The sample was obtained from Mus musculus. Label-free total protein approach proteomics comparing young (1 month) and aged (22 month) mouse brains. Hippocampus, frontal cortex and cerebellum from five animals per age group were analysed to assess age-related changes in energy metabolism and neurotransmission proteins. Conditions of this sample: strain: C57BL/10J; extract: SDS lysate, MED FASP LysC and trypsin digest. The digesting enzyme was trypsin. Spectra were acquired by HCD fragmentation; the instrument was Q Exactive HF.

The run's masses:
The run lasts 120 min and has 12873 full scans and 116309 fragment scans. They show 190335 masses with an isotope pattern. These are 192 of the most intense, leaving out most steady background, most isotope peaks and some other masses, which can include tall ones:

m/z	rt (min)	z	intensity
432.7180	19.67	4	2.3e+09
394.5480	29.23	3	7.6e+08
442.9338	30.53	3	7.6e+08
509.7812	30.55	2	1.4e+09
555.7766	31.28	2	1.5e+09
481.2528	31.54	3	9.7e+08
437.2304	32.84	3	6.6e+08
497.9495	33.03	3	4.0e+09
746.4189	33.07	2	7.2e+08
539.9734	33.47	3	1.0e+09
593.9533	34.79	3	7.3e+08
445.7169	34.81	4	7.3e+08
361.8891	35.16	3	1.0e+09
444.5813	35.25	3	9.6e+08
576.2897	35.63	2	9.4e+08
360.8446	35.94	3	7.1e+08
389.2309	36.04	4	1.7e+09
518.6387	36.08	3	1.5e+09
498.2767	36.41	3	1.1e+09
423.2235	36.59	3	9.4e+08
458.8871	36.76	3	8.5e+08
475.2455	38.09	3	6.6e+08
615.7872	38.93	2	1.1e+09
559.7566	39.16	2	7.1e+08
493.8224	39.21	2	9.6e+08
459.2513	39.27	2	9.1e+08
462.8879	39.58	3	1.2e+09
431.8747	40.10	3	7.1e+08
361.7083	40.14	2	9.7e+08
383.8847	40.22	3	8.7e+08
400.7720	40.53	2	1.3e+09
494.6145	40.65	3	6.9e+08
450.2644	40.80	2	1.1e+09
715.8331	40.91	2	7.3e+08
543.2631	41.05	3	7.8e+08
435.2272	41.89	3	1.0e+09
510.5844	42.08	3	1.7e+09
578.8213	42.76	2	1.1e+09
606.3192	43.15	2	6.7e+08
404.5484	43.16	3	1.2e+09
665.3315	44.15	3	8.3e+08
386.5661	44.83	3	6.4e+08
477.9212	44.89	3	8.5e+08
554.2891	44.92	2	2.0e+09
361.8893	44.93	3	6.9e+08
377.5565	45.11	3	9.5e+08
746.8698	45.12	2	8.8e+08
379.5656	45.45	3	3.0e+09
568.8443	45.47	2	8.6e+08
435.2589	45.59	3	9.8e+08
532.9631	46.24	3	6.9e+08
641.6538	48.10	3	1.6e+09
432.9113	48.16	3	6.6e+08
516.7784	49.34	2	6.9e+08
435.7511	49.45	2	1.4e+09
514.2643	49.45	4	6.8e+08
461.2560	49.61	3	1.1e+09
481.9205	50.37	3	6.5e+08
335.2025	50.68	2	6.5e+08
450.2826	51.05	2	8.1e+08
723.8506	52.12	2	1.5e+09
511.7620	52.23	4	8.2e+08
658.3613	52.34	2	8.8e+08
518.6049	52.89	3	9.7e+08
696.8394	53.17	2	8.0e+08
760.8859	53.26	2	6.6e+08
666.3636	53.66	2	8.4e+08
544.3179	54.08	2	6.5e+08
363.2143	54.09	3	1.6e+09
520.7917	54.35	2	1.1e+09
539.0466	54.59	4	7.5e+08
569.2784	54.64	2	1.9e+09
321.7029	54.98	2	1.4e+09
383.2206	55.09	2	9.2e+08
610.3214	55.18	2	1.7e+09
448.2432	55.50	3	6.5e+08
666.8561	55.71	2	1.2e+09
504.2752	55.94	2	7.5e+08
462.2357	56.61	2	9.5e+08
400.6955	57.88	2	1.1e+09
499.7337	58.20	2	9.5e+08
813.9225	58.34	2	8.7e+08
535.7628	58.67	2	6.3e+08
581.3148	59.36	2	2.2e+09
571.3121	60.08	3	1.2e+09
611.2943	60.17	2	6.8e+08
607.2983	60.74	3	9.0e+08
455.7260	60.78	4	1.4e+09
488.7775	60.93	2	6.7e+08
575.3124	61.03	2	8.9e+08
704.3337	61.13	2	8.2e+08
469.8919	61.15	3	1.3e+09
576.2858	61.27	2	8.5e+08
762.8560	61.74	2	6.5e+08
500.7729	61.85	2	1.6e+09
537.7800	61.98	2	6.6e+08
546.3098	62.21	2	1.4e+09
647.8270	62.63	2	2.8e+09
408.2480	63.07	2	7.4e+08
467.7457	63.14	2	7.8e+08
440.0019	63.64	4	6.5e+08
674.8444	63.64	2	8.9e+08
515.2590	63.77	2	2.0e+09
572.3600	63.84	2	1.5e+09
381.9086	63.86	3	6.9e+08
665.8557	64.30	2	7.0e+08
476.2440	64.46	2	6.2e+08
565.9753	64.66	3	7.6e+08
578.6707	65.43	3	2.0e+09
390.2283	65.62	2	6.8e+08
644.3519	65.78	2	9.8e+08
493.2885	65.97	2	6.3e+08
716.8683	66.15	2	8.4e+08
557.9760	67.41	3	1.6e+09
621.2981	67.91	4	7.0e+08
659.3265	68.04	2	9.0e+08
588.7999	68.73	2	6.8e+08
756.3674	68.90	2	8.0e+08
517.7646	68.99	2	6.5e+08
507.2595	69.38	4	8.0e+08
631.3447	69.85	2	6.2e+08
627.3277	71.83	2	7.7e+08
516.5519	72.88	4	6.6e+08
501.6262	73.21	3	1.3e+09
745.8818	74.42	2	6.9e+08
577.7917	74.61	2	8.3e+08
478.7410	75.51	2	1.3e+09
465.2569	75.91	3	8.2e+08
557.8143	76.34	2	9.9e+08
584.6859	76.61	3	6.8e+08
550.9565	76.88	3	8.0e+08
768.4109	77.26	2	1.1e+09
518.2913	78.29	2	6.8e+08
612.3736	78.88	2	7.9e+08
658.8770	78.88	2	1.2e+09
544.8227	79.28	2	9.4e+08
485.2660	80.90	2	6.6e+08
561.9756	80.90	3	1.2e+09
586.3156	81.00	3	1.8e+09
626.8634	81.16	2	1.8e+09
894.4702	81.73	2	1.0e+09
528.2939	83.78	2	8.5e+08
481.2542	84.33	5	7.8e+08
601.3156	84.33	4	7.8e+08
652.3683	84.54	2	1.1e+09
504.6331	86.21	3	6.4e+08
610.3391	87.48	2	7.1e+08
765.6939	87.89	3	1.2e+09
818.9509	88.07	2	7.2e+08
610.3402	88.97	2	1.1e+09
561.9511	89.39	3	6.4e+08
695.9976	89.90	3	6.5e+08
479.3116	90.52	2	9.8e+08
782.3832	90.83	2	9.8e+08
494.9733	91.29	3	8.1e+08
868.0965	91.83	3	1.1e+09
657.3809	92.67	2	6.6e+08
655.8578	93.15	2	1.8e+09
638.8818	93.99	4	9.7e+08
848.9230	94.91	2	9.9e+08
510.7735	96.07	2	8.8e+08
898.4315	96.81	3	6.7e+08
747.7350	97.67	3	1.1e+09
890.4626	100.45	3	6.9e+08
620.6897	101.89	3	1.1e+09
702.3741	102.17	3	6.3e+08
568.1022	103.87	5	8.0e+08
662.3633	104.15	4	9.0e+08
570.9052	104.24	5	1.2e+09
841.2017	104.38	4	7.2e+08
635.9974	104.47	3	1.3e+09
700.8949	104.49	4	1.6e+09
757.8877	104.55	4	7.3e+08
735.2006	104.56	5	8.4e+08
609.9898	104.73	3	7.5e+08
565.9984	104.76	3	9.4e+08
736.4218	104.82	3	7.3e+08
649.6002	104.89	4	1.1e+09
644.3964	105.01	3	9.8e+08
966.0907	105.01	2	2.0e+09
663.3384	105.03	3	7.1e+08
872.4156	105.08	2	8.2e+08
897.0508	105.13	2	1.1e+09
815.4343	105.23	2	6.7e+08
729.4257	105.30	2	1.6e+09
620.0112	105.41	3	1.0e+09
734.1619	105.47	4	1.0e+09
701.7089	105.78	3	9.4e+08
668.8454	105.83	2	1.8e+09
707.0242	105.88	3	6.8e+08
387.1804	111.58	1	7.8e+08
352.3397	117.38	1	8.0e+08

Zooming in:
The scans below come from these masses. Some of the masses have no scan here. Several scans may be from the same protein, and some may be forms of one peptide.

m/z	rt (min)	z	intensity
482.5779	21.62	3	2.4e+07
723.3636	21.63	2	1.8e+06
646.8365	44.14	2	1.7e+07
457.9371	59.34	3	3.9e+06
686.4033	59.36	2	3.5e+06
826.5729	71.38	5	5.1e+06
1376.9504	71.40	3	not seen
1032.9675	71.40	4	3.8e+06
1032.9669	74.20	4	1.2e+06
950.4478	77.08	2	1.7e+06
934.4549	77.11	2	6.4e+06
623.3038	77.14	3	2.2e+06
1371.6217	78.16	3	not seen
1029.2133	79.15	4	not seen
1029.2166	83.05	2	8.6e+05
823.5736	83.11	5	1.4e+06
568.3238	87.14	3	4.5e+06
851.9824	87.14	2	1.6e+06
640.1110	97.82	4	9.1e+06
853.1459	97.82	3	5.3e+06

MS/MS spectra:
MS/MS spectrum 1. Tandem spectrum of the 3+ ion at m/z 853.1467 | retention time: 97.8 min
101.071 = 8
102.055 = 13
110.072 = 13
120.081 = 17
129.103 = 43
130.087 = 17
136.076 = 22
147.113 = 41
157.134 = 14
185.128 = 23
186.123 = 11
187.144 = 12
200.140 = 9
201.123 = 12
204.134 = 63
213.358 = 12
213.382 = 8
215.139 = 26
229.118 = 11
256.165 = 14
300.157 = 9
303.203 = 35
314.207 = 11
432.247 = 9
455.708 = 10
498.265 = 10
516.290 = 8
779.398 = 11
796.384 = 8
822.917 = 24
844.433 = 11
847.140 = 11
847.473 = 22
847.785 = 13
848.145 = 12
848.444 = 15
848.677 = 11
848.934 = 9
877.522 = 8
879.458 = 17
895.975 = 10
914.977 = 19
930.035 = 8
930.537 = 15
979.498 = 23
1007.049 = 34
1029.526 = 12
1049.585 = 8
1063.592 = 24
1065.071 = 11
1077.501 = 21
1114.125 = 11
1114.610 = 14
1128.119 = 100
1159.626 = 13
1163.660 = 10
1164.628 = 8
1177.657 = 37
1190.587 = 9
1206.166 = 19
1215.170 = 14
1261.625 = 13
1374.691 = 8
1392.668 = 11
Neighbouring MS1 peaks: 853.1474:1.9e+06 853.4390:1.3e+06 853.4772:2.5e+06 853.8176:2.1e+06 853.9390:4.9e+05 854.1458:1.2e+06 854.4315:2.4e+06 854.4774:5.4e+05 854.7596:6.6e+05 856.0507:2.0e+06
Ranking:
1) GVVVATGDRTVMGRIATLASGLEVGK (90%)
Protein: Sodium/potassium-transporting ATPase subunit alpha-3 (Atp1a3, Q6PIC6)
Fragment ions: 147.113 y1 +K; 204.134 y2 +G; 303.203 y3 +V; 432.247 y4 +E; 930.035 y18^2+; 256.165 b3 +GVV; 1007.049 b21^2+; 1063.592 b22^2+ +L; 1128.119 b23^2+ +E; 1177.657 b24^2+ +V; 1206.166 b25^2+ +G; 130.087 y1-NH3; 186.123 y2-H2O; 129.103 a2; 847.140 precursor-H2O^3+; 847.473 precursor-NH3^3+; 157.134 IA-CO internal; 185.128 IA internal; 187.144 TL-CO internal; 201.123 TV internal; 215.139 TL internal; 229.118 EV internal; 300.157 GLE internal; 102.055 immonium E; 930.537 y18^2+ isotope

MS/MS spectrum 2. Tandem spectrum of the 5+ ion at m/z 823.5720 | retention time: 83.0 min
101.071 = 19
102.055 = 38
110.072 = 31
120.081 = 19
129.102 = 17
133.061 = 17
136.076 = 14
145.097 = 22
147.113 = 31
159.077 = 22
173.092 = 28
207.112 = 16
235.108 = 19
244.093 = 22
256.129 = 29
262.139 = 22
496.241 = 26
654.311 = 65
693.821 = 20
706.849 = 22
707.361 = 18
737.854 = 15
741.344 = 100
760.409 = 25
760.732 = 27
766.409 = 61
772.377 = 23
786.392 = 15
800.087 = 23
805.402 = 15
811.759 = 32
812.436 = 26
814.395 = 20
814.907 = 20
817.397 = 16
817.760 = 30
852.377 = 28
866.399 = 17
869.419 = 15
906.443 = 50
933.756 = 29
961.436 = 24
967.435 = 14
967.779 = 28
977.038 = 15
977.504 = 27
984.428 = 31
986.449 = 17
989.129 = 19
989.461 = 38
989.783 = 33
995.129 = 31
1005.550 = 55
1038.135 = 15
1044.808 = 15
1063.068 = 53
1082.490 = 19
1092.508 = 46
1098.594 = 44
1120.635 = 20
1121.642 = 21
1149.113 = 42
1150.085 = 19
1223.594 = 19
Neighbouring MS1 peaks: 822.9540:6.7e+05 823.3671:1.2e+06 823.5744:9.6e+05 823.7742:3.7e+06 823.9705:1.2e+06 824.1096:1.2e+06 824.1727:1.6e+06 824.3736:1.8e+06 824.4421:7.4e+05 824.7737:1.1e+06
Ranking:
1) TGTLTQN[+0.9840]RMTVAHMWFDNQIHEADTTEDQSGTSFDK (70%)
2) TGTLTQNR[+0.9840]MTVAHMWFDNQIHEADTTEDQSGTSFDK (10%)
3) TGTLTQ[+0.9840]NRMTVAHMWFDNQIHEADTTEDQSGTSFDK (5%)
The fragments leave the site open.
Protein: Sodium/potassium-transporting ATPase subunit alpha-3 (Atp1a3, Q6PIC6)
Fragment ions (best match): 147.113 y1 +K; 262.139 y2 +D; 496.241 y4 +SF; 654.311 y6 +GT; 741.344 y7 +S; 984.428 y9 +DQ; 159.077 b2 +TG; 706.849 b13^2+; 772.377 b14^2+ +M; 933.756 b24^3+; 967.435 b25^3+ +T; 1082.490 b28^3+ +TED; 129.102 y1-H2O; 852.377 y8-NH3; 101.071 immonium Q; 102.055 immonium E; 110.072 immonium H; 120.081 immonium F

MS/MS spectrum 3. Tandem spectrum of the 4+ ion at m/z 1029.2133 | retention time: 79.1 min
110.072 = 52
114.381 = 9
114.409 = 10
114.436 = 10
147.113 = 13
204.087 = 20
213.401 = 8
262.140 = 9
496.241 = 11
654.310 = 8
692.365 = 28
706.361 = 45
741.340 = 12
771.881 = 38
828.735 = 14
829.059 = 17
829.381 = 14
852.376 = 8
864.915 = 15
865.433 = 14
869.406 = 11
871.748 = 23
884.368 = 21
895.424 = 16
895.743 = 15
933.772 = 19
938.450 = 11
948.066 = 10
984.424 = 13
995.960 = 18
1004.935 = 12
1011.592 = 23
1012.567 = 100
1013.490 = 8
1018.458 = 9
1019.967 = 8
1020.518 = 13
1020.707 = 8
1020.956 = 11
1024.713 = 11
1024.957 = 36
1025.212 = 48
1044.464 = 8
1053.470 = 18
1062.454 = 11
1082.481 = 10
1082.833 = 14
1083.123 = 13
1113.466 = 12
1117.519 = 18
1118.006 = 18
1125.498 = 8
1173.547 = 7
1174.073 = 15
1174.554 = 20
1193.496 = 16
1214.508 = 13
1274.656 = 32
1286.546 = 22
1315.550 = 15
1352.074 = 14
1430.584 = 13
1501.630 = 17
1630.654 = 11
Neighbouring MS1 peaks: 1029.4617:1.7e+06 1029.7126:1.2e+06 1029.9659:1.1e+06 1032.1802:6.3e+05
Ranking:
1) TGTLTQNRMTVAHMWFDN[+0.9840]QIHEADTTEDQSGTSFDK (98%)
Protein: Sodium/potassium-transporting ATPase subunit alpha-3 (Atp1a3, Q6PIC6)
Fragment ions: 147.113 y1 +K; 262.140 y2 +D; 496.241 y4 +SF; 654.310 y6 +GT; 741.340 y7 +S; 869.406 y8 +Q; 984.424 y9 +D; 1113.466 y10 +E; 1214.508 y11 +T; 1315.550 y12 +T; 1430.584 y13 +D; 1501.630 y14 +A; 1630.654 y15 +E; 884.368 y16^2+ +H; 1004.935 y18^2+ +QI; 1062.454 y19^2+ +N[+0.9840]; 1193.496 y21^2+ +FD; 1286.546 y22^2+ +W; 1352.074 y23^2+ +M; 1274.656 b12; 706.361 b13^2+ +H; 771.881 b14^2+ +M; 864.915 b15^2+ +W; 938.450 b16^2+ +F; 995.960 b17^2+ +D; 1053.470 b18^2+ +N[+0.9840]; 1117.519 b19^2+ +Q; 1174.073 b20^2+ +I; 828.735 b21^3+ +H; 871.748 b22^3+ +E; 895.424 b23^3+ +A; 933.772 b24^3+ +D; 1082.481 b28^3+; 852.376 y8-NH3; 1044.464 b18-H2O^2+; 1024.713 precursor-H2O^4+; 1024.957 precursor-NH3^4+; 110.072 immonium H; 1025.212 precursor-NH3^4+ isotope

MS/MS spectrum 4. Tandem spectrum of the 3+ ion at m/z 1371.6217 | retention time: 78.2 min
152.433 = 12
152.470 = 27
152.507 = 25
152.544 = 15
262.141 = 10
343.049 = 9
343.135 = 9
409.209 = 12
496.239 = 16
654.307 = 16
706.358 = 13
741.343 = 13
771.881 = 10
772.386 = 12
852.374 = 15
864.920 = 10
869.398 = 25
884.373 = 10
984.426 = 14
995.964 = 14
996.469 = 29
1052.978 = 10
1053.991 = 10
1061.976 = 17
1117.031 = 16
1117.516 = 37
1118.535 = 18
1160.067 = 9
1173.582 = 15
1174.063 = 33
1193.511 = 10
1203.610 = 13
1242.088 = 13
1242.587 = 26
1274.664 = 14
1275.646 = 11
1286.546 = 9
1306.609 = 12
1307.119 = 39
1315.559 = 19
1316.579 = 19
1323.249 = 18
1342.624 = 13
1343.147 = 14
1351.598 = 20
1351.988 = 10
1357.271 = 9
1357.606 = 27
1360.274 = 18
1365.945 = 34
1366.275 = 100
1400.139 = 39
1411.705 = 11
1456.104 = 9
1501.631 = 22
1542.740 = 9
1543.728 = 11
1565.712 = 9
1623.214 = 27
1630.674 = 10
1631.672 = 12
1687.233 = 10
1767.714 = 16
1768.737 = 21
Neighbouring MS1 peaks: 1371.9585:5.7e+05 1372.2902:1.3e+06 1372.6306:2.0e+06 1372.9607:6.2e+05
Relative to scan 3, the neutral mass is about 0.98 Da lighter. Shared peaks include scan 3's y6, y7, y8, y9, y12, y14, y15 and y16^2+. Shifted by that mass, divided by the ion's charge: that scan's b18^2+ to 1052.978, b19^2+ to 1117.031, y19^2+ to 1061.976.
Ranking:
1) TGTLTQNRMTVAHMWFDNQIHEADTTEDQSGTSFDK (99%)
Protein: Sodium/potassium-transporting ATPase subunit alpha-3 (Atp1a3, Q6PIC6)
Fragment ions: 262.141 y2 +DK; 409.209 y3 +F; 496.239 y4 +S; 654.307 y6 +GT; 741.343 y7 +S; 869.398 y8 +Q; 984.426 y9 +D; 1315.559 y12 +TTE; 1501.631 y14 +AD; 1630.674 y15 +E; 1767.714 y16 +H; 884.373 y16^2+; 1061.976 y19^2+ +NQI; 1203.610 b11; 1274.664 b12 +A; 1411.705 b13 +H; 706.358 b13^2+; 1542.740 b14 +M; 771.881 b14^2+; 864.920 b15^2+ +W; 995.964 b17^2+ +FD; 1052.978 b18^2+ +N; 1117.031 b19^2+ +Q; 1242.088 b21^2+ +IH; 1306.609 b22^2+ +E; 852.374 y8-NH3; 1365.945 precursor-NH3^3+; 772.386 b14^2+ isotope; 996.469 b17^2+ isotope; 1242.587 b21^2+ isotope; 1366.275 precursor-NH3^3+ isotope; 1631.672 y15 isotope

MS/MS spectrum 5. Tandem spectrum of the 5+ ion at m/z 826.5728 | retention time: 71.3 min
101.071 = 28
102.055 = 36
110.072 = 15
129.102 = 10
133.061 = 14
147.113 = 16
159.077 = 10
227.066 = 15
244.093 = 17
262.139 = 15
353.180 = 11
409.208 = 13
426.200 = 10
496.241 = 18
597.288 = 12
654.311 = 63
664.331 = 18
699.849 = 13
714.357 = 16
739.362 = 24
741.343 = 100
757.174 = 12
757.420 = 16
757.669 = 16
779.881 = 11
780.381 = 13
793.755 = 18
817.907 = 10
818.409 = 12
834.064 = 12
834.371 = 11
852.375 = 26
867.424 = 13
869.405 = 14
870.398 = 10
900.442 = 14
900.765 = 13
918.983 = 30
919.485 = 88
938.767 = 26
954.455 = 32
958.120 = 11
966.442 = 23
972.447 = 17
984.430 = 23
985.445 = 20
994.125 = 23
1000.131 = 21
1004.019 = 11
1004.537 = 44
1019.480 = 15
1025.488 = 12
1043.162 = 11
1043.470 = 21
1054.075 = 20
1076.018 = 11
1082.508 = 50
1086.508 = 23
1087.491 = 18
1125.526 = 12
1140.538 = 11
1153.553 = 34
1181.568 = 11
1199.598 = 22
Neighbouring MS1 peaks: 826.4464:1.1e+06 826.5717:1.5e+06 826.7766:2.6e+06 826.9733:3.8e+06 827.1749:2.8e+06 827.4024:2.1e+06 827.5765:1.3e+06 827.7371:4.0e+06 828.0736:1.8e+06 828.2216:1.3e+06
Relative to scan 4, this peptide measures about 15.98 Da heavier. Shared peaks include that scan's y2, y3, y4, y6, y7, y8 and y9. Shifted by that mass, divided by the ion's charge: scan 4's b13^2+ to 714.357, b14^2+ to 779.881.
Ranking:
1) TGTLTQNRM[+15.9949]TVAHMWFDNQIHEADTTEDQSGTSFDK (85%)
Protein: Sodium/potassium-transporting ATPase subunit alpha-3 (Atp1a3, Q6PIC6)
Fragment ions: 147.113 y1 +K; 262.139 y2 +D; 409.208 y3 +F; 496.241 y4 +S; 597.288 y5 +T; 654.311 y6 +G; 741.343 y7 +S; 869.405 y8 +Q; 984.430 y9 +D; 159.077 b2 +TG; 714.357 b13^2+; 779.881 b14^2+ +M; 1181.568 b20^2+; 938.767 b24^3+; 972.447 b25^3+ +T; 1087.491 b28^3+ +TED; 129.102 y1-H2O; 852.375 y8-NH3; 426.200 y8-H2O^2+; 101.071 immonium Q; 102.055 immonium E; 110.072 immonium H; 780.381 b14^2+ isotope
Probably co-isolated: LSELDDRADALQAGASQFESSAAK (3+, m/z 827.40): 739.362 y7; 867.424 y8; 900.442 b8; 954.455 y9; 1025.488 y10; 1082.508 y11; 1086.508 b10; 1153.553 y12; 1199.598 b11

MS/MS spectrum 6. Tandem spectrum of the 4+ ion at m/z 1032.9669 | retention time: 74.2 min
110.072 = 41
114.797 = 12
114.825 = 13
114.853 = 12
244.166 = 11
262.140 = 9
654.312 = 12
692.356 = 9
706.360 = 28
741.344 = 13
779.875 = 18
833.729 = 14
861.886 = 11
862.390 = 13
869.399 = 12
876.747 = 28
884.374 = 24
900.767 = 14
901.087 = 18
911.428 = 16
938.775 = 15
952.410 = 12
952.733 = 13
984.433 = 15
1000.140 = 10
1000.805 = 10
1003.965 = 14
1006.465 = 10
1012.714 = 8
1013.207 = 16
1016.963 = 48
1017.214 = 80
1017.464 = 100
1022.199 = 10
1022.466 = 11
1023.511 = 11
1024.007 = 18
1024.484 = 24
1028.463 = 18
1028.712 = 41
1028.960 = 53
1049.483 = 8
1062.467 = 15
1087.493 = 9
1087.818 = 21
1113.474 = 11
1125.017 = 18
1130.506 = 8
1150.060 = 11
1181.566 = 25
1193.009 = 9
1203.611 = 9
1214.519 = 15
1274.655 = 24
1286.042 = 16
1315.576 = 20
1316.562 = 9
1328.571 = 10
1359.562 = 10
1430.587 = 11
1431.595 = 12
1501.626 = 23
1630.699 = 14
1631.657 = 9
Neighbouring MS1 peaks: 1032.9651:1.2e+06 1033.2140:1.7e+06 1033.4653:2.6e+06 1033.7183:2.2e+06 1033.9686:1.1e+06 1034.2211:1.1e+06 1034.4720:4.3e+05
Same neutral mass as scan 5, in a different charge state, but 3 min later. A modification may sit on another residue here, which would move the fragments between the two sites. The peaks in common include that scan's b20^2+, b24^3+, b28^3+, y2, y6, y7, y8 and y9.
Ranking:
1) TGTLTQNRMTVAHM[+15.9949]WFDNQIHEADTTEDQSGTSFDK (99%)
Protein: Sodium/potassium-transporting ATPase subunit alpha-3 (Atp1a3, Q6PIC6)
Fragment ions: 262.140 y2 +DK; 654.312 y6; 741.344 y7 +S; 869.399 y8 +Q; 984.433 y9 +D; 1113.474 y10 +E; 1214.519 y11 +T; 1315.576 y12 +T; 1430.587 y13 +D; 1501.626 y14 +A; 1630.699 y15 +E; 884.374 y16^2+ +H; 1193.009 y21^2+; 1286.042 y22^2+ +W; 1359.562 y23^2+ +M[+15.9949]; 952.410 y24^3+ +H; 1203.611 b11; 1274.655 b12 +A; 706.360 b13^2+ +H; 779.875 b14^2+ +M[+15.9949]; 1003.965 b17^2+ +WFD; 1125.017 b19^2+ +NQ; 1181.566 b20^2+ +I; 833.729 b21^3+ +H; 876.747 b22^3+ +E; 938.775 b24^3+ +AD; 1087.493 b28^3+; 1016.963 precursor-CH4SO^4+; 1028.463 precursor-H2O^4+; 1028.712 precursor-NH3^4+; 110.072 immonium H; 1017.214 precursor-CH4SO^4+ isotope; 1017.464 precursor-CH4SO^4+ 2nd isotope; 1028.960 precursor-NH3^4+ isotope; 1087.818 b28^3+ isotope; 1431.595 y13 isotope

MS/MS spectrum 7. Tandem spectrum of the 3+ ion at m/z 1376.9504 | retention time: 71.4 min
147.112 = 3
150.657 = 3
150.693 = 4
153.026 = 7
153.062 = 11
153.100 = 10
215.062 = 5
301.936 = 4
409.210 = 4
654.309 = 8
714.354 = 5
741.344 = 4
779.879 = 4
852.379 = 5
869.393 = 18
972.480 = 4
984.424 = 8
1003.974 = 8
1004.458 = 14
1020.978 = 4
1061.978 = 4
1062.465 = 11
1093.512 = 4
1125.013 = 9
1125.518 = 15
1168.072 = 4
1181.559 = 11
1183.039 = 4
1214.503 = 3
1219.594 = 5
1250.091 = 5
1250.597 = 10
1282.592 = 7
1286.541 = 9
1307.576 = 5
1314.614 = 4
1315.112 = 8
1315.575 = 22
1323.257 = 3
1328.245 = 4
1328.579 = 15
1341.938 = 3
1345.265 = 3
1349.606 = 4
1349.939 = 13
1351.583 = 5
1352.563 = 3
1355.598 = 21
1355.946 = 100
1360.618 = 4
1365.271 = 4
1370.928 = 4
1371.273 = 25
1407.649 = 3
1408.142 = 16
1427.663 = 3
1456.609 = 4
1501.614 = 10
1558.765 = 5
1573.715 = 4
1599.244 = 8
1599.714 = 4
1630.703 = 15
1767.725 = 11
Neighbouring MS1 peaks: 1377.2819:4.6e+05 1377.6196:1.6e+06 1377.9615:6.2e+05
Same neutral mass as scan 5, at another charge and at about the same time. Shared peaks include that scan's b14^2+, b20^2+, y1, y3, y6, y7, y8 and y9.
Ranking:
1) TGTLTQNRM[+15.9949]TVAHMWFDNQIHEADTTEDQSGTSFDK (85%)
Protein: Sodium/potassium-transporting ATPase subunit alpha-3 (Atp1a3, Q6PIC6)
Fragment ions: 147.112 y1 +K; 409.210 y3 +FD; 654.309 y6 +GTS; 741.344 y7 +S; 869.393 y8 +Q; 984.424 y9 +D; 1214.503 y11 +TE; 1315.575 y12 +T; 1501.614 y14 +AD; 1630.703 y15 +E; 1767.725 y16 +H; 1061.978 y19^2+ +NQI; 1351.583 y23^2+; 1219.594 b11; 714.354 b13^2+ +AH; 1558.765 b14 +M; 779.879 b14^2+; 1003.974 b17^2+ +WFD; 1125.013 b19^2+ +NQ; 1181.559 b20^2+ +I; 1250.091 b21^2+ +H; 1314.614 b22^2+ +E; 1407.649 b24^2+ +AD; 852.379 y8-NH3; 1370.928 precursor-H2O^3+; 1371.273 precursor-NH3^3+; 1125.518 b19^2+ isotope; 1250.597 b21^2+ isotope; 1315.112 b22^2+ isotope

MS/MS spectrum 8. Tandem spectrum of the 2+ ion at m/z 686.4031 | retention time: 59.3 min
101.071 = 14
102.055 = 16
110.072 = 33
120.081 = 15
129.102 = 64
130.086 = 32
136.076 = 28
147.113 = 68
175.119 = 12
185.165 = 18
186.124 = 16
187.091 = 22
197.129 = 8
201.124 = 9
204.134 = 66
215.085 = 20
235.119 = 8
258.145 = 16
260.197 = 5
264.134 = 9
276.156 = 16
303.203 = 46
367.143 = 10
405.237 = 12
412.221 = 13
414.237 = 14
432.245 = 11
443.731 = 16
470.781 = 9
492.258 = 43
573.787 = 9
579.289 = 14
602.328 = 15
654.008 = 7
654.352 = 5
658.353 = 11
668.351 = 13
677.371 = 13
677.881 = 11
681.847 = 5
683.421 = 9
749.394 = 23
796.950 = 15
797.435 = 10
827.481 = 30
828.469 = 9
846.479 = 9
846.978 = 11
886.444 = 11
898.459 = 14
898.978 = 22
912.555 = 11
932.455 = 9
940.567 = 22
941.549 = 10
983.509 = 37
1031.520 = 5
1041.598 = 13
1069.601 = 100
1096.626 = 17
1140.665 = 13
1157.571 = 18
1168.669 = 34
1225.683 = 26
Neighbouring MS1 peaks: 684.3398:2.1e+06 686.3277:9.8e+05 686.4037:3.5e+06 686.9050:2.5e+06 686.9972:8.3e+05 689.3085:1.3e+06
Against scan 1, this peptide measures about 1185.63 Da lighter. The peaks in common include that scan's y1, y2, y3 and y4. Moved by the same mass, divided by the ion's charge: scan 1's b21^2+ to 414.237 (b9^2+ here), b22^2+ to 470.781 (b10^2+ here).
Ranking:
1) GRIATLASGLEVGK (90%)
Protein: Sodium/potassium-transporting ATPase subunit alpha-3 (Atp1a3, Q6PIC6)
Fragment ions: 147.113 y1 +K; 204.134 y2 +G; 303.203 y3 +V; 432.245 y4 +E; 683.421 b7; 827.481 b9 +SG; 414.237 b9^2+; 470.781 b10^2+ +L; 1069.601 b11 +E; 1168.669 b12 +V; 1225.683 b13 +G; 129.102 y1-H2O; 130.086 y1-NH3; 186.124 y2-H2O; 1140.665 y12-H2O; 405.237 b9-H2O^2+; 258.145 SGL internal; 102.055 immonium E

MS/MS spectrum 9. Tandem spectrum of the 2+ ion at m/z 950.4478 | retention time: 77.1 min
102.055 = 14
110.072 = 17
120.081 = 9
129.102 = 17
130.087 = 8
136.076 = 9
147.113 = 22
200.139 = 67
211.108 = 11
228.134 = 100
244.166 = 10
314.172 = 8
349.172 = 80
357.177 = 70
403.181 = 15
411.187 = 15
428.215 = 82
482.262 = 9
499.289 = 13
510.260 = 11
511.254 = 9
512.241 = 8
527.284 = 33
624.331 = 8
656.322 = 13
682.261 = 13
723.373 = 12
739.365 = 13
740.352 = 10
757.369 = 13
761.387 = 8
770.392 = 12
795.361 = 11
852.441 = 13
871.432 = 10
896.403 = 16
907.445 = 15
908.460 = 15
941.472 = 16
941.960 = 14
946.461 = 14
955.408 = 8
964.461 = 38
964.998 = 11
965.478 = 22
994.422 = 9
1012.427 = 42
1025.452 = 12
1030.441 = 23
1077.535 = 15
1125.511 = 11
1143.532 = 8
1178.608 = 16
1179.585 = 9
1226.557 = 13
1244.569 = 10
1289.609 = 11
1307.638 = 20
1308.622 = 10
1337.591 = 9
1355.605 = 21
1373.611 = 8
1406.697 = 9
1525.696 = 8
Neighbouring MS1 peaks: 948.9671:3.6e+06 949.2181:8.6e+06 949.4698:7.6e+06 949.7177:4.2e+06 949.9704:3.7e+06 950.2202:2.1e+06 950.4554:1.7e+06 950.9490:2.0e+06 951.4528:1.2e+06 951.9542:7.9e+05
Ranking:
1) NLEAVETLGSTSTIC[+31.9898]SDK (80%)
Protein: Sodium/potassium-transporting ATPase subunit alpha-3 (Atp1a3, Q6PIC6) (or a close relative), if the peptide is right
Fragment ions: 147.113 y1 +K; 349.172 y3 +SD; 1030.441 y10; 1244.569 y12 +TL; 1373.611 y13 +E; 228.134 b2 +NL; 357.177 b3 +E; 428.215 b4 +A; 527.284 b5 +V; 656.322 b6 +E; 757.369 b7 +T; 129.102 y1-H2O; 130.087 y1-NH3; 955.408 y9-H2O; 1012.427 y10-H2O; 1125.511 y11-H2O; 1226.557 y12-H2O; 1355.605 y13-H2O; 1525.696 y15-H2O; 211.108 b2-NH3; 411.187 b4-NH3; 510.260 b5-NH3; 739.365 b7-H2O; 740.352 b7-NH3; 852.441 b8-H2O; 200.139 a2; 499.289 a5; 314.172 LEA internal; 102.055 immonium E

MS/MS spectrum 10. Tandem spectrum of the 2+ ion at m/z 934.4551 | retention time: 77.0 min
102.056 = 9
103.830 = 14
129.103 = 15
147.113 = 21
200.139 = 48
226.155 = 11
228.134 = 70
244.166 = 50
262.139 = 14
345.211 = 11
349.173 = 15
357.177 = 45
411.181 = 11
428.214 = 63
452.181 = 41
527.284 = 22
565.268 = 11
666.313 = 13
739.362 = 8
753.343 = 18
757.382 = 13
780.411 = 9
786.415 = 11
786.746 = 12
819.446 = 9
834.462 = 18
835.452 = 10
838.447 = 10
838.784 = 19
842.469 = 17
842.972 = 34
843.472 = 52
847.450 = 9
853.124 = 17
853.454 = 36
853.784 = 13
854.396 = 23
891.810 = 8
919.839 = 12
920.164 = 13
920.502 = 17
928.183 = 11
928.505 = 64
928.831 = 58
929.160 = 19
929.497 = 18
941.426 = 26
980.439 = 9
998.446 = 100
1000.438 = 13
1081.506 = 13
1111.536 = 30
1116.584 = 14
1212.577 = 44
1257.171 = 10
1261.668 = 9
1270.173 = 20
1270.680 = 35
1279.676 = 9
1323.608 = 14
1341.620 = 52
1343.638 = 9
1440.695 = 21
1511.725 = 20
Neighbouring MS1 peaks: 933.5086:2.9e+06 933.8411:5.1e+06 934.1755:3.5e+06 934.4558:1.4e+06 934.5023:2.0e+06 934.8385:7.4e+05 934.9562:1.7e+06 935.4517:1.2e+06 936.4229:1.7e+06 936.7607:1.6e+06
Ranking:
1) NLEAVETLGSTSTICSDK (99%)
Protein: Sodium/potassium-transporting ATPase subunit alpha-3 (Atp1a3, Q6PIC6) (or a close relative)
Fragment ions: 147.113 y1 +K; 262.139 y2 +D; 349.173 y3 +S; 452.181 y4 +C; 565.268 y5 +I; 666.313 y6 +T; 753.343 y7 +S; 854.396 y8 +T; 941.426 y9 +S; 998.446 y10 +G; 1111.536 y11 +L; 1212.577 y12 +T; 1341.620 y13 +E; 1440.695 y14 +V; 1511.725 y15 +A; 228.134 b2 +NL; 357.177 b3 +E; 428.214 b4 +A; 527.284 b5 +V; 129.103 y1-H2O; 980.439 y10-H2O; 1323.608 y13-H2O; 739.362 b7-H2O; 200.139 a2; 102.056 immonium E

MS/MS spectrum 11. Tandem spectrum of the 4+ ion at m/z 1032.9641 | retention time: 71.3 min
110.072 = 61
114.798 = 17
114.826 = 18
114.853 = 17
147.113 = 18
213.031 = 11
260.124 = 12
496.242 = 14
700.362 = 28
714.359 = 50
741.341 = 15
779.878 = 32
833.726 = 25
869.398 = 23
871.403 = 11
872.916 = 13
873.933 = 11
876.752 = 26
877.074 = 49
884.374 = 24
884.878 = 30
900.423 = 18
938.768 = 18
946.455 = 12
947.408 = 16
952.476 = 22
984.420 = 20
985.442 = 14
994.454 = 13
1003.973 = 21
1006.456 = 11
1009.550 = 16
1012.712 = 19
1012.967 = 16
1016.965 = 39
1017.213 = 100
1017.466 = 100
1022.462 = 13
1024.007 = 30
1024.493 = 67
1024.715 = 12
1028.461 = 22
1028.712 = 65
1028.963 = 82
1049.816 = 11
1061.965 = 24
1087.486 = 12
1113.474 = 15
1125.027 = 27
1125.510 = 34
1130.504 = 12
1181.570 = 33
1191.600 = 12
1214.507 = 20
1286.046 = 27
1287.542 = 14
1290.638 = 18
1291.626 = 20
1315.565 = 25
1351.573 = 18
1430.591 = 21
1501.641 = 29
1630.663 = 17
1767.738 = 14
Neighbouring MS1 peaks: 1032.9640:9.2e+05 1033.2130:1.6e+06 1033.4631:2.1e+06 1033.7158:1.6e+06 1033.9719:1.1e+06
The same neutral mass as scan 5, in a different charge state and at about the same time. Shared peaks include that scan's b20^2+, b24^3+, b28^3+, y1, y4, y7, y8 and y9.
Ranking:
1) TGTLTQNRM[+15.9949]TVAHMWFDNQIHEADTTEDQSGTSFDK (99%)
Protein: Sodium/potassium-transporting ATPase subunit alpha-3 (Atp1a3, Q6PIC6)
Fragment ions: 147.113 y1 +K; 496.242 y4 +SFD; 741.341 y7 +SGT; 869.398 y8 +Q; 984.420 y9 +D; 1113.474 y10 +E; 1214.507 y11 +T; 1315.565 y12 +T; 1430.591 y13 +D; 1501.641 y14 +A; 1630.663 y15 +E; 1767.738 y16 +H; 884.374 y16^2+; 1061.965 y19^2+ +NQI; 1286.046 y22^2+ +WFD; 1351.573 y23^2+ +M; 260.124 b3 +TGT; 1290.638 b12; 714.359 b13^2+ +H; 779.878 b14^2+ +M; 872.916 b15^2+ +W; 946.455 b16^2+ +F; 1003.973 b17^2+ +D; 1125.027 b19^2+ +NQ; 1181.570 b20^2+ +I; 833.726 b21^3+ +H; 876.752 b22^3+ +E; 900.423 b23^3+ +A; 938.768 b24^3+ +D; 1087.486 b28^3+; 1016.965 precursor-CH4SO^4+; 1028.461 precursor-H2O^4+; 1028.712 precursor-NH3^4+; 110.072 immonium H; 884.878 y16^2+ isotope; 1017.213 precursor-CH4SO^4+ isotope; 1017.466 precursor-CH4SO^4+ 2nd isotope; 1028.963 precursor-NH3^4+ isotope

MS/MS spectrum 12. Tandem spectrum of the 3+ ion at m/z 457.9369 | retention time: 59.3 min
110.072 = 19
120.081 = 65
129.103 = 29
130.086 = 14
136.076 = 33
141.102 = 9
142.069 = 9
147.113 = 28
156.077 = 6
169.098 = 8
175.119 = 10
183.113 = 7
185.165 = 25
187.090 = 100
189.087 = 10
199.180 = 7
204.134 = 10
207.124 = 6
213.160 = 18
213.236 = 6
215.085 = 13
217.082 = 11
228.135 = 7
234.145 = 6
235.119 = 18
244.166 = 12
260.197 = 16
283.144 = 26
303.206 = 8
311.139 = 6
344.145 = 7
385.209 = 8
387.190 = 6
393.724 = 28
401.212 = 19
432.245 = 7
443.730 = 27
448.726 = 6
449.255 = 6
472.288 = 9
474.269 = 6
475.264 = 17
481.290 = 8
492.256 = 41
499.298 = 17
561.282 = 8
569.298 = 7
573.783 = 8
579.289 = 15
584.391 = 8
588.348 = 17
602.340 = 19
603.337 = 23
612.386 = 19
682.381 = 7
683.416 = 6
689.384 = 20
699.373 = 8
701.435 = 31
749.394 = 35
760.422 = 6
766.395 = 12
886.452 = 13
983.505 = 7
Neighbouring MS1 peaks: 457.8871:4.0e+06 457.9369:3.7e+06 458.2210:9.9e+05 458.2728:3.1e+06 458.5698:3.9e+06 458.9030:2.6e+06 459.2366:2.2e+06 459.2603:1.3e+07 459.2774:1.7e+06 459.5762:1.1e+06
The same neutral mass as scan 8, at another charge and at about the same time. Recurring here: that scan's b7, y1, y2, y3 and y4.
Ranking:
1) GRIATLASGLEVGK (99%)
Protein: Sodium/potassium-transporting ATPase subunit alpha-3 (Atp1a3, Q6PIC6)
Fragment ions: 147.113 y1 +K; 204.134 y2 +G; 303.206 y3 +V; 432.245 y4 +E; 602.340 y6 +GL; 689.384 y7 +S; 760.422 y8 +A; 499.298 b5; 612.386 b6 +L; 683.416 b7 +A; 129.103 y1-H2O; 130.086 y1-NH3; 481.290 b5-H2O; 584.391 a6

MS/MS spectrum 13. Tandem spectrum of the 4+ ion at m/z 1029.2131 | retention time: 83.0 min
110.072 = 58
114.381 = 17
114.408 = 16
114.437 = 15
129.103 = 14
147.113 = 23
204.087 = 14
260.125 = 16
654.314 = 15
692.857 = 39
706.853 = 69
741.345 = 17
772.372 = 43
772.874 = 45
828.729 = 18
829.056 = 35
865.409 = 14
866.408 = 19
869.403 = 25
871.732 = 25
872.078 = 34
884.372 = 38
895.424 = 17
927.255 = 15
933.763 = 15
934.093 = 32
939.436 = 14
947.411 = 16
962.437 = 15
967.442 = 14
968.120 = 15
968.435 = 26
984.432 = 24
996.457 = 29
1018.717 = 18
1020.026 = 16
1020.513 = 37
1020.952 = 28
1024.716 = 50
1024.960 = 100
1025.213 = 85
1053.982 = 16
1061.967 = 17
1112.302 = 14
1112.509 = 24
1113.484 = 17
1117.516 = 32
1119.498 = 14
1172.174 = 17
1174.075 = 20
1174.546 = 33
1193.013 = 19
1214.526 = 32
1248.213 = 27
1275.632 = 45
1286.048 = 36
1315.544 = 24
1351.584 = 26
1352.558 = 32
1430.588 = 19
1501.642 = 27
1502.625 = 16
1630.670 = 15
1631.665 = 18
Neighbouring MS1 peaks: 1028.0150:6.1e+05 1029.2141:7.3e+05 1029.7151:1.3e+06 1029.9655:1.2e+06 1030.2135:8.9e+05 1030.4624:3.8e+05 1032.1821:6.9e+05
Same precursor as scan 3, but 4 min later. A modification may sit on another residue here, which would move the fragments between the two sites. The peaks in common include scan 3's y9, y10, y11, y12, y13, y14, y15 and y16^2+.
Ranking:
1) TGTLTQN[+0.9840]RMTVAHMWFDNQIHEADTTEDQSGTSFDK (90%)
2) TGTLTQ[+0.9840]NRMTVAHMWFDNQIHEADTTEDQSGTSFDK (10%)
The fragments leave the site open.
Protein: Sodium/potassium-transporting ATPase subunit alpha-3 (Atp1a3, Q6PIC6)
Fragment ions (best match): 147.113 y1 +K; 654.314 y6; 741.345 y7 +S; 869.403 y8 +Q; 984.432 y9 +D; 1113.484 y10 +E; 1214.526 y11 +T; 1315.544 y12 +T; 1430.588 y13 +D; 1501.642 y14 +A; 1630.670 y15 +E; 884.372 y16^2+ +H; 1061.967 y19^2+ +NQI; 1193.013 y21^2+ +FD; 1286.048 y22^2+ +W; 1351.584 y23^2+ +M; 260.125 b3 +TGT; 1275.632 b12; 706.853 b13^2+ +H; 772.372 b14^2+ +M; 865.409 b15^2+ +W; 996.457 b17^2+ +FD; 1117.516 b19^2+ +NQ; 828.729 b21^3+ +IH; 871.732 b22^3+ +E; 895.424 b23^3+ +A; 933.763 b24^3+ +D; 967.442 b25^3+ +T; 129.103 y1-H2O; 1024.716 precursor-H2O^4+; 1024.960 precursor-NH3^4+; 110.072 immonium H; 772.874 b14^2+ isotope; 934.093 b24^3+ isotope; 1025.213 precursor-NH3^4+ isotope; 1631.665 y15 isotope

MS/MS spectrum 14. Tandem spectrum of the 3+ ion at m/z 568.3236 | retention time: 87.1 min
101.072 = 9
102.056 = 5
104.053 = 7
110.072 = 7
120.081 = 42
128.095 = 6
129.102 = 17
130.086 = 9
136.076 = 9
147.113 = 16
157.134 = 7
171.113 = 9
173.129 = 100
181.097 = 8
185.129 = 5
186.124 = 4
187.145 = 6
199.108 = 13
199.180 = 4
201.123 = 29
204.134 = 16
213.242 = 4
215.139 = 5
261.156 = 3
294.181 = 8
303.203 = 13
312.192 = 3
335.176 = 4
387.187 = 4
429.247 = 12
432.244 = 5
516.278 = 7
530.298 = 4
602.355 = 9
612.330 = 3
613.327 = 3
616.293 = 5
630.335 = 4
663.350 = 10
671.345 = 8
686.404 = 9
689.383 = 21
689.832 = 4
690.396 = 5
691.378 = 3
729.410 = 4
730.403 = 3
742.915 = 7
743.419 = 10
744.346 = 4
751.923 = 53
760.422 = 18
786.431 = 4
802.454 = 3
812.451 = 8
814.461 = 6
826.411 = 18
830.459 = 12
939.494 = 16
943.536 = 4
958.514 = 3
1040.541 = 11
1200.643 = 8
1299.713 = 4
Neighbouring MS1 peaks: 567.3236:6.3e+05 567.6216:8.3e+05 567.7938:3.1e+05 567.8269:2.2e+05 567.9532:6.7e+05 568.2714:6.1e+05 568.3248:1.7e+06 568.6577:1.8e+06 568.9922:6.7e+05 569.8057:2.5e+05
Relative to scan 8, the neutral mass is about 331.16 Da heavier. Shared peaks include scan 8's y1, y2, y3 and y4.
Ranking:
1) TVMGRIATLASGLEVGK (99%)
Protein: Sodium/potassium-transporting ATPase subunit alpha-3 (Atp1a3, Q6PIC6)
Fragment ions: 147.113 y1 +K; 204.134 y2 +G; 303.203 y3 +V; 432.244 y4 +E; 602.355 y6 +GL; 689.383 y7 +S; 760.422 y8 +A; 686.404 y14^2+; 751.923 y15^2+ +M; 201.123 b2 +TV; 729.410 b7; 830.459 b8 +T; 943.536 b9 +L; 129.102 y1-H2O; 130.086 y1-NH3; 186.124 y2-H2O; 742.915 y15-H2O^2+; 812.451 b8-H2O; 173.129 a2; 157.134 IA-CO internal; 171.113 GL internal; 185.129 IA internal; 187.145 TL-CO internal; 215.139 TL internal; 387.187 SGLE internal; 102.056 immonium E; 104.053 immonium M; 743.419 y15-H2O^2+ isotope

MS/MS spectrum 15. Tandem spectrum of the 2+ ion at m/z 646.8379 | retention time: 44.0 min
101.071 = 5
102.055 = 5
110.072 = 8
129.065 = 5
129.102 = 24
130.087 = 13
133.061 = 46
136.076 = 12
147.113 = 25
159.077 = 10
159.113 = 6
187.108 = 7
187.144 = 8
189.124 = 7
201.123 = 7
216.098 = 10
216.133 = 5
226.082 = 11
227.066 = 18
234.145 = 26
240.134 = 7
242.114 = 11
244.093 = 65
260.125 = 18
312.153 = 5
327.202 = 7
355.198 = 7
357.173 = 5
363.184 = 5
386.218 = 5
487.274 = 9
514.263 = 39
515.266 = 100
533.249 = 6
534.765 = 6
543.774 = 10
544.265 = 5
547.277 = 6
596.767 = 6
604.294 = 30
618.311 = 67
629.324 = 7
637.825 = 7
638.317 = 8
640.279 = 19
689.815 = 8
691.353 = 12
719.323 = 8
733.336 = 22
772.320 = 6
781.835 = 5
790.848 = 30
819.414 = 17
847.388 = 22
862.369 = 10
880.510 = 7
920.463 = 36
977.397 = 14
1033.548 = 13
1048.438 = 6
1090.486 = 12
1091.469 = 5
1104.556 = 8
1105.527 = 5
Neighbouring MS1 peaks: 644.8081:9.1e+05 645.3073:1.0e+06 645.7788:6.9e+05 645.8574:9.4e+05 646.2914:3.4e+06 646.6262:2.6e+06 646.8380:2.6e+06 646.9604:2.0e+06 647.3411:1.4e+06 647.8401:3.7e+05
Ranking:
1) TGTLTQNRMTVA (99%)
Protein: Sodium/potassium-transporting ATPase subunit alpha-3 (Atp1a3, Q6PIC6) (or a close relative)
Fragment ions: 189.124 y2 +VA; 691.353 y6; 819.414 y7 +Q; 920.463 y8 +T; 1033.548 y9 +L; 159.077 b2 +TG; 260.125 b3 +T; 1104.556 b10; 242.114 b3-H2O; 355.198 b4-H2O; 543.774 b10-H2O^2+; 544.265 b10-NH3^2+; 637.825 precursor-H2O^2+; 638.317 precursor-NH3^2+; 101.071 immonium Q

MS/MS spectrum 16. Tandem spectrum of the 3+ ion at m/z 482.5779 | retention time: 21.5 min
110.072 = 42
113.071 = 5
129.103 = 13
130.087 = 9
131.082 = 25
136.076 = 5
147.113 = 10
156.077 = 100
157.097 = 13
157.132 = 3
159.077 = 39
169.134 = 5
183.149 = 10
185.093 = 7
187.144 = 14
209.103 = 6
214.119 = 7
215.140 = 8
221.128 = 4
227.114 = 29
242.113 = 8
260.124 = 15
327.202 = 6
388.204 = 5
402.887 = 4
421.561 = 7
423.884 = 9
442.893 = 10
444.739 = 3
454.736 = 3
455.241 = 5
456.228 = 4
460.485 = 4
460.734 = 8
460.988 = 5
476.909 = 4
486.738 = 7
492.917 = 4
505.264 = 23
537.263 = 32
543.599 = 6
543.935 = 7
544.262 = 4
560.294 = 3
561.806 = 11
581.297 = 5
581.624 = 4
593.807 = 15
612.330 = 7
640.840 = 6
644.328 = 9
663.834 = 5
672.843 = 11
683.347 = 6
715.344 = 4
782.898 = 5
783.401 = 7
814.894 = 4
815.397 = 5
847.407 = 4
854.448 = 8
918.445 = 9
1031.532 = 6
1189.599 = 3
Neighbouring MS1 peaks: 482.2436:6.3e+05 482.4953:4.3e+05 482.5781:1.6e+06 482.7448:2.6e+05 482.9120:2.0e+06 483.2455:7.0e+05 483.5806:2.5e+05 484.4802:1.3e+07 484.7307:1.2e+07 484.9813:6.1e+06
Ranking:
1) TGTLTQNRM[+15.9949]TVAH (99%)
Protein: Sodium/potassium-transporting ATPase subunit alpha-3 (Atp1a3, Q6PIC6) (or a close relative)
Fragment ions: 156.077 y1 +H; 227.114 y2 +A; 214.119 y4^2+ +TV; 486.738 y8^2+; 537.263 y9^2+ +T; 593.807 y10^2+ +L; 644.328 y11^2+ +T; 672.843 y12^2+ +G; 159.077 b2 +TG; 260.124 b3 +T; 209.103 y2-H2O; 454.736 y8-CH4SO^2+; 505.264 y9-CH4SO^2+; 561.806 y10-CH4SO^2+; 612.330 y11-CH4SO^2+; 640.840 y12-CH4SO^2+; 663.834 y12-H2O^2+; 242.113 b3-H2O; 854.448 b8-H2O; 131.082 a2; 187.144 TL-CO internal; 215.140 TL internal; 110.072 immonium H

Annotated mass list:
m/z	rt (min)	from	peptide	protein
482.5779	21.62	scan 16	TGTLTQNRM[+15.9949]TVAH	Atp1a3 (or a close relative)
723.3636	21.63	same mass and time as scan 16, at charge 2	TGTLTQNRM[+15.9949]TVAH	Atp1a3 (or a close relative)
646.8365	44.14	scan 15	TGTLTQNRMTVA	Atp1a3 (or a close relative)
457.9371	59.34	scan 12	GRIATLASGLEVGK	Atp1a3
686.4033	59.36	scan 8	GRIATLASGLEVGK	Atp1a3
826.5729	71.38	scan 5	TGTLTQNRM[+15.9949]TVAHMWFDNQIHEADTTEDQSGTSFDK	Atp1a3
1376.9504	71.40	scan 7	TGTLTQNRM[+15.9949]TVAHMWFDNQIHEADTTEDQSGTSFDK	Atp1a3
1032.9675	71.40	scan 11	TGTLTQNRM[+15.9949]TVAHMWFDNQIHEADTTEDQSGTSFDK	Atp1a3
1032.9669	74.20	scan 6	TGTLTQNRMTVAHM[+15.9949]WFDNQIHEADTTEDQSGTSFDK	Atp1a3
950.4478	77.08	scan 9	NLEAVETLGSTSTIC[+31.9898]SDK (uncertain)	Atp1a3 (or a close relative), if the peptide is right
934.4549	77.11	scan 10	NLEAVETLGSTSTICSDK	Atp1a3 (or a close relative)
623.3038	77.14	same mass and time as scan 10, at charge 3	NLEAVETLGSTSTICSDK	Atp1a3 (or a close relative)
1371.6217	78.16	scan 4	TGTLTQNRMTVAHMWFDNQIHEADTTEDQSGTSFDK	Atp1a3
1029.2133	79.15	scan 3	TGTLTQNRMTVAHMWFDN[+0.9840]QIHEADTTEDQSGTSFDK	Atp1a3
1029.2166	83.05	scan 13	TGTLTQN[+0.9840]RMTVAHMWFDNQIHEADTTEDQSGTSFDK (site uncertain)	Atp1a3
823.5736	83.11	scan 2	TGTLTQN[+0.9840]RMTVAHMWFDNQIHEADTTEDQSGTSFDK (site uncertain)	Atp1a3
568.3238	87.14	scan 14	TVMGRIATLASGLEVGK	Atp1a3
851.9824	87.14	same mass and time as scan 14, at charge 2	TVMGRIATLASGLEVGK	Atp1a3
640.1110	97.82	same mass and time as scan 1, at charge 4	GVVVATGDRTVMGRIATLASGLEVGK	Atp1a3
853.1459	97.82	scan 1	GVVVATGDRTVMGRIATLASGLEVGK	Atp1a3

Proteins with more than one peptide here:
- Scans 1, 2, 3, 4, 5, 6, 7, 8, 10, 11, 12, 13, 14, 15 and 16: 7 peptides of Sodium/potassium-transporting ATPase subunit alpha-3 (Atp1a3, Q6PIC6). These scans cover residues 246-271 and 350-403 of its 1013 residues. 3 of the peptides could also come from a close relative. Scan 9 may belong here too.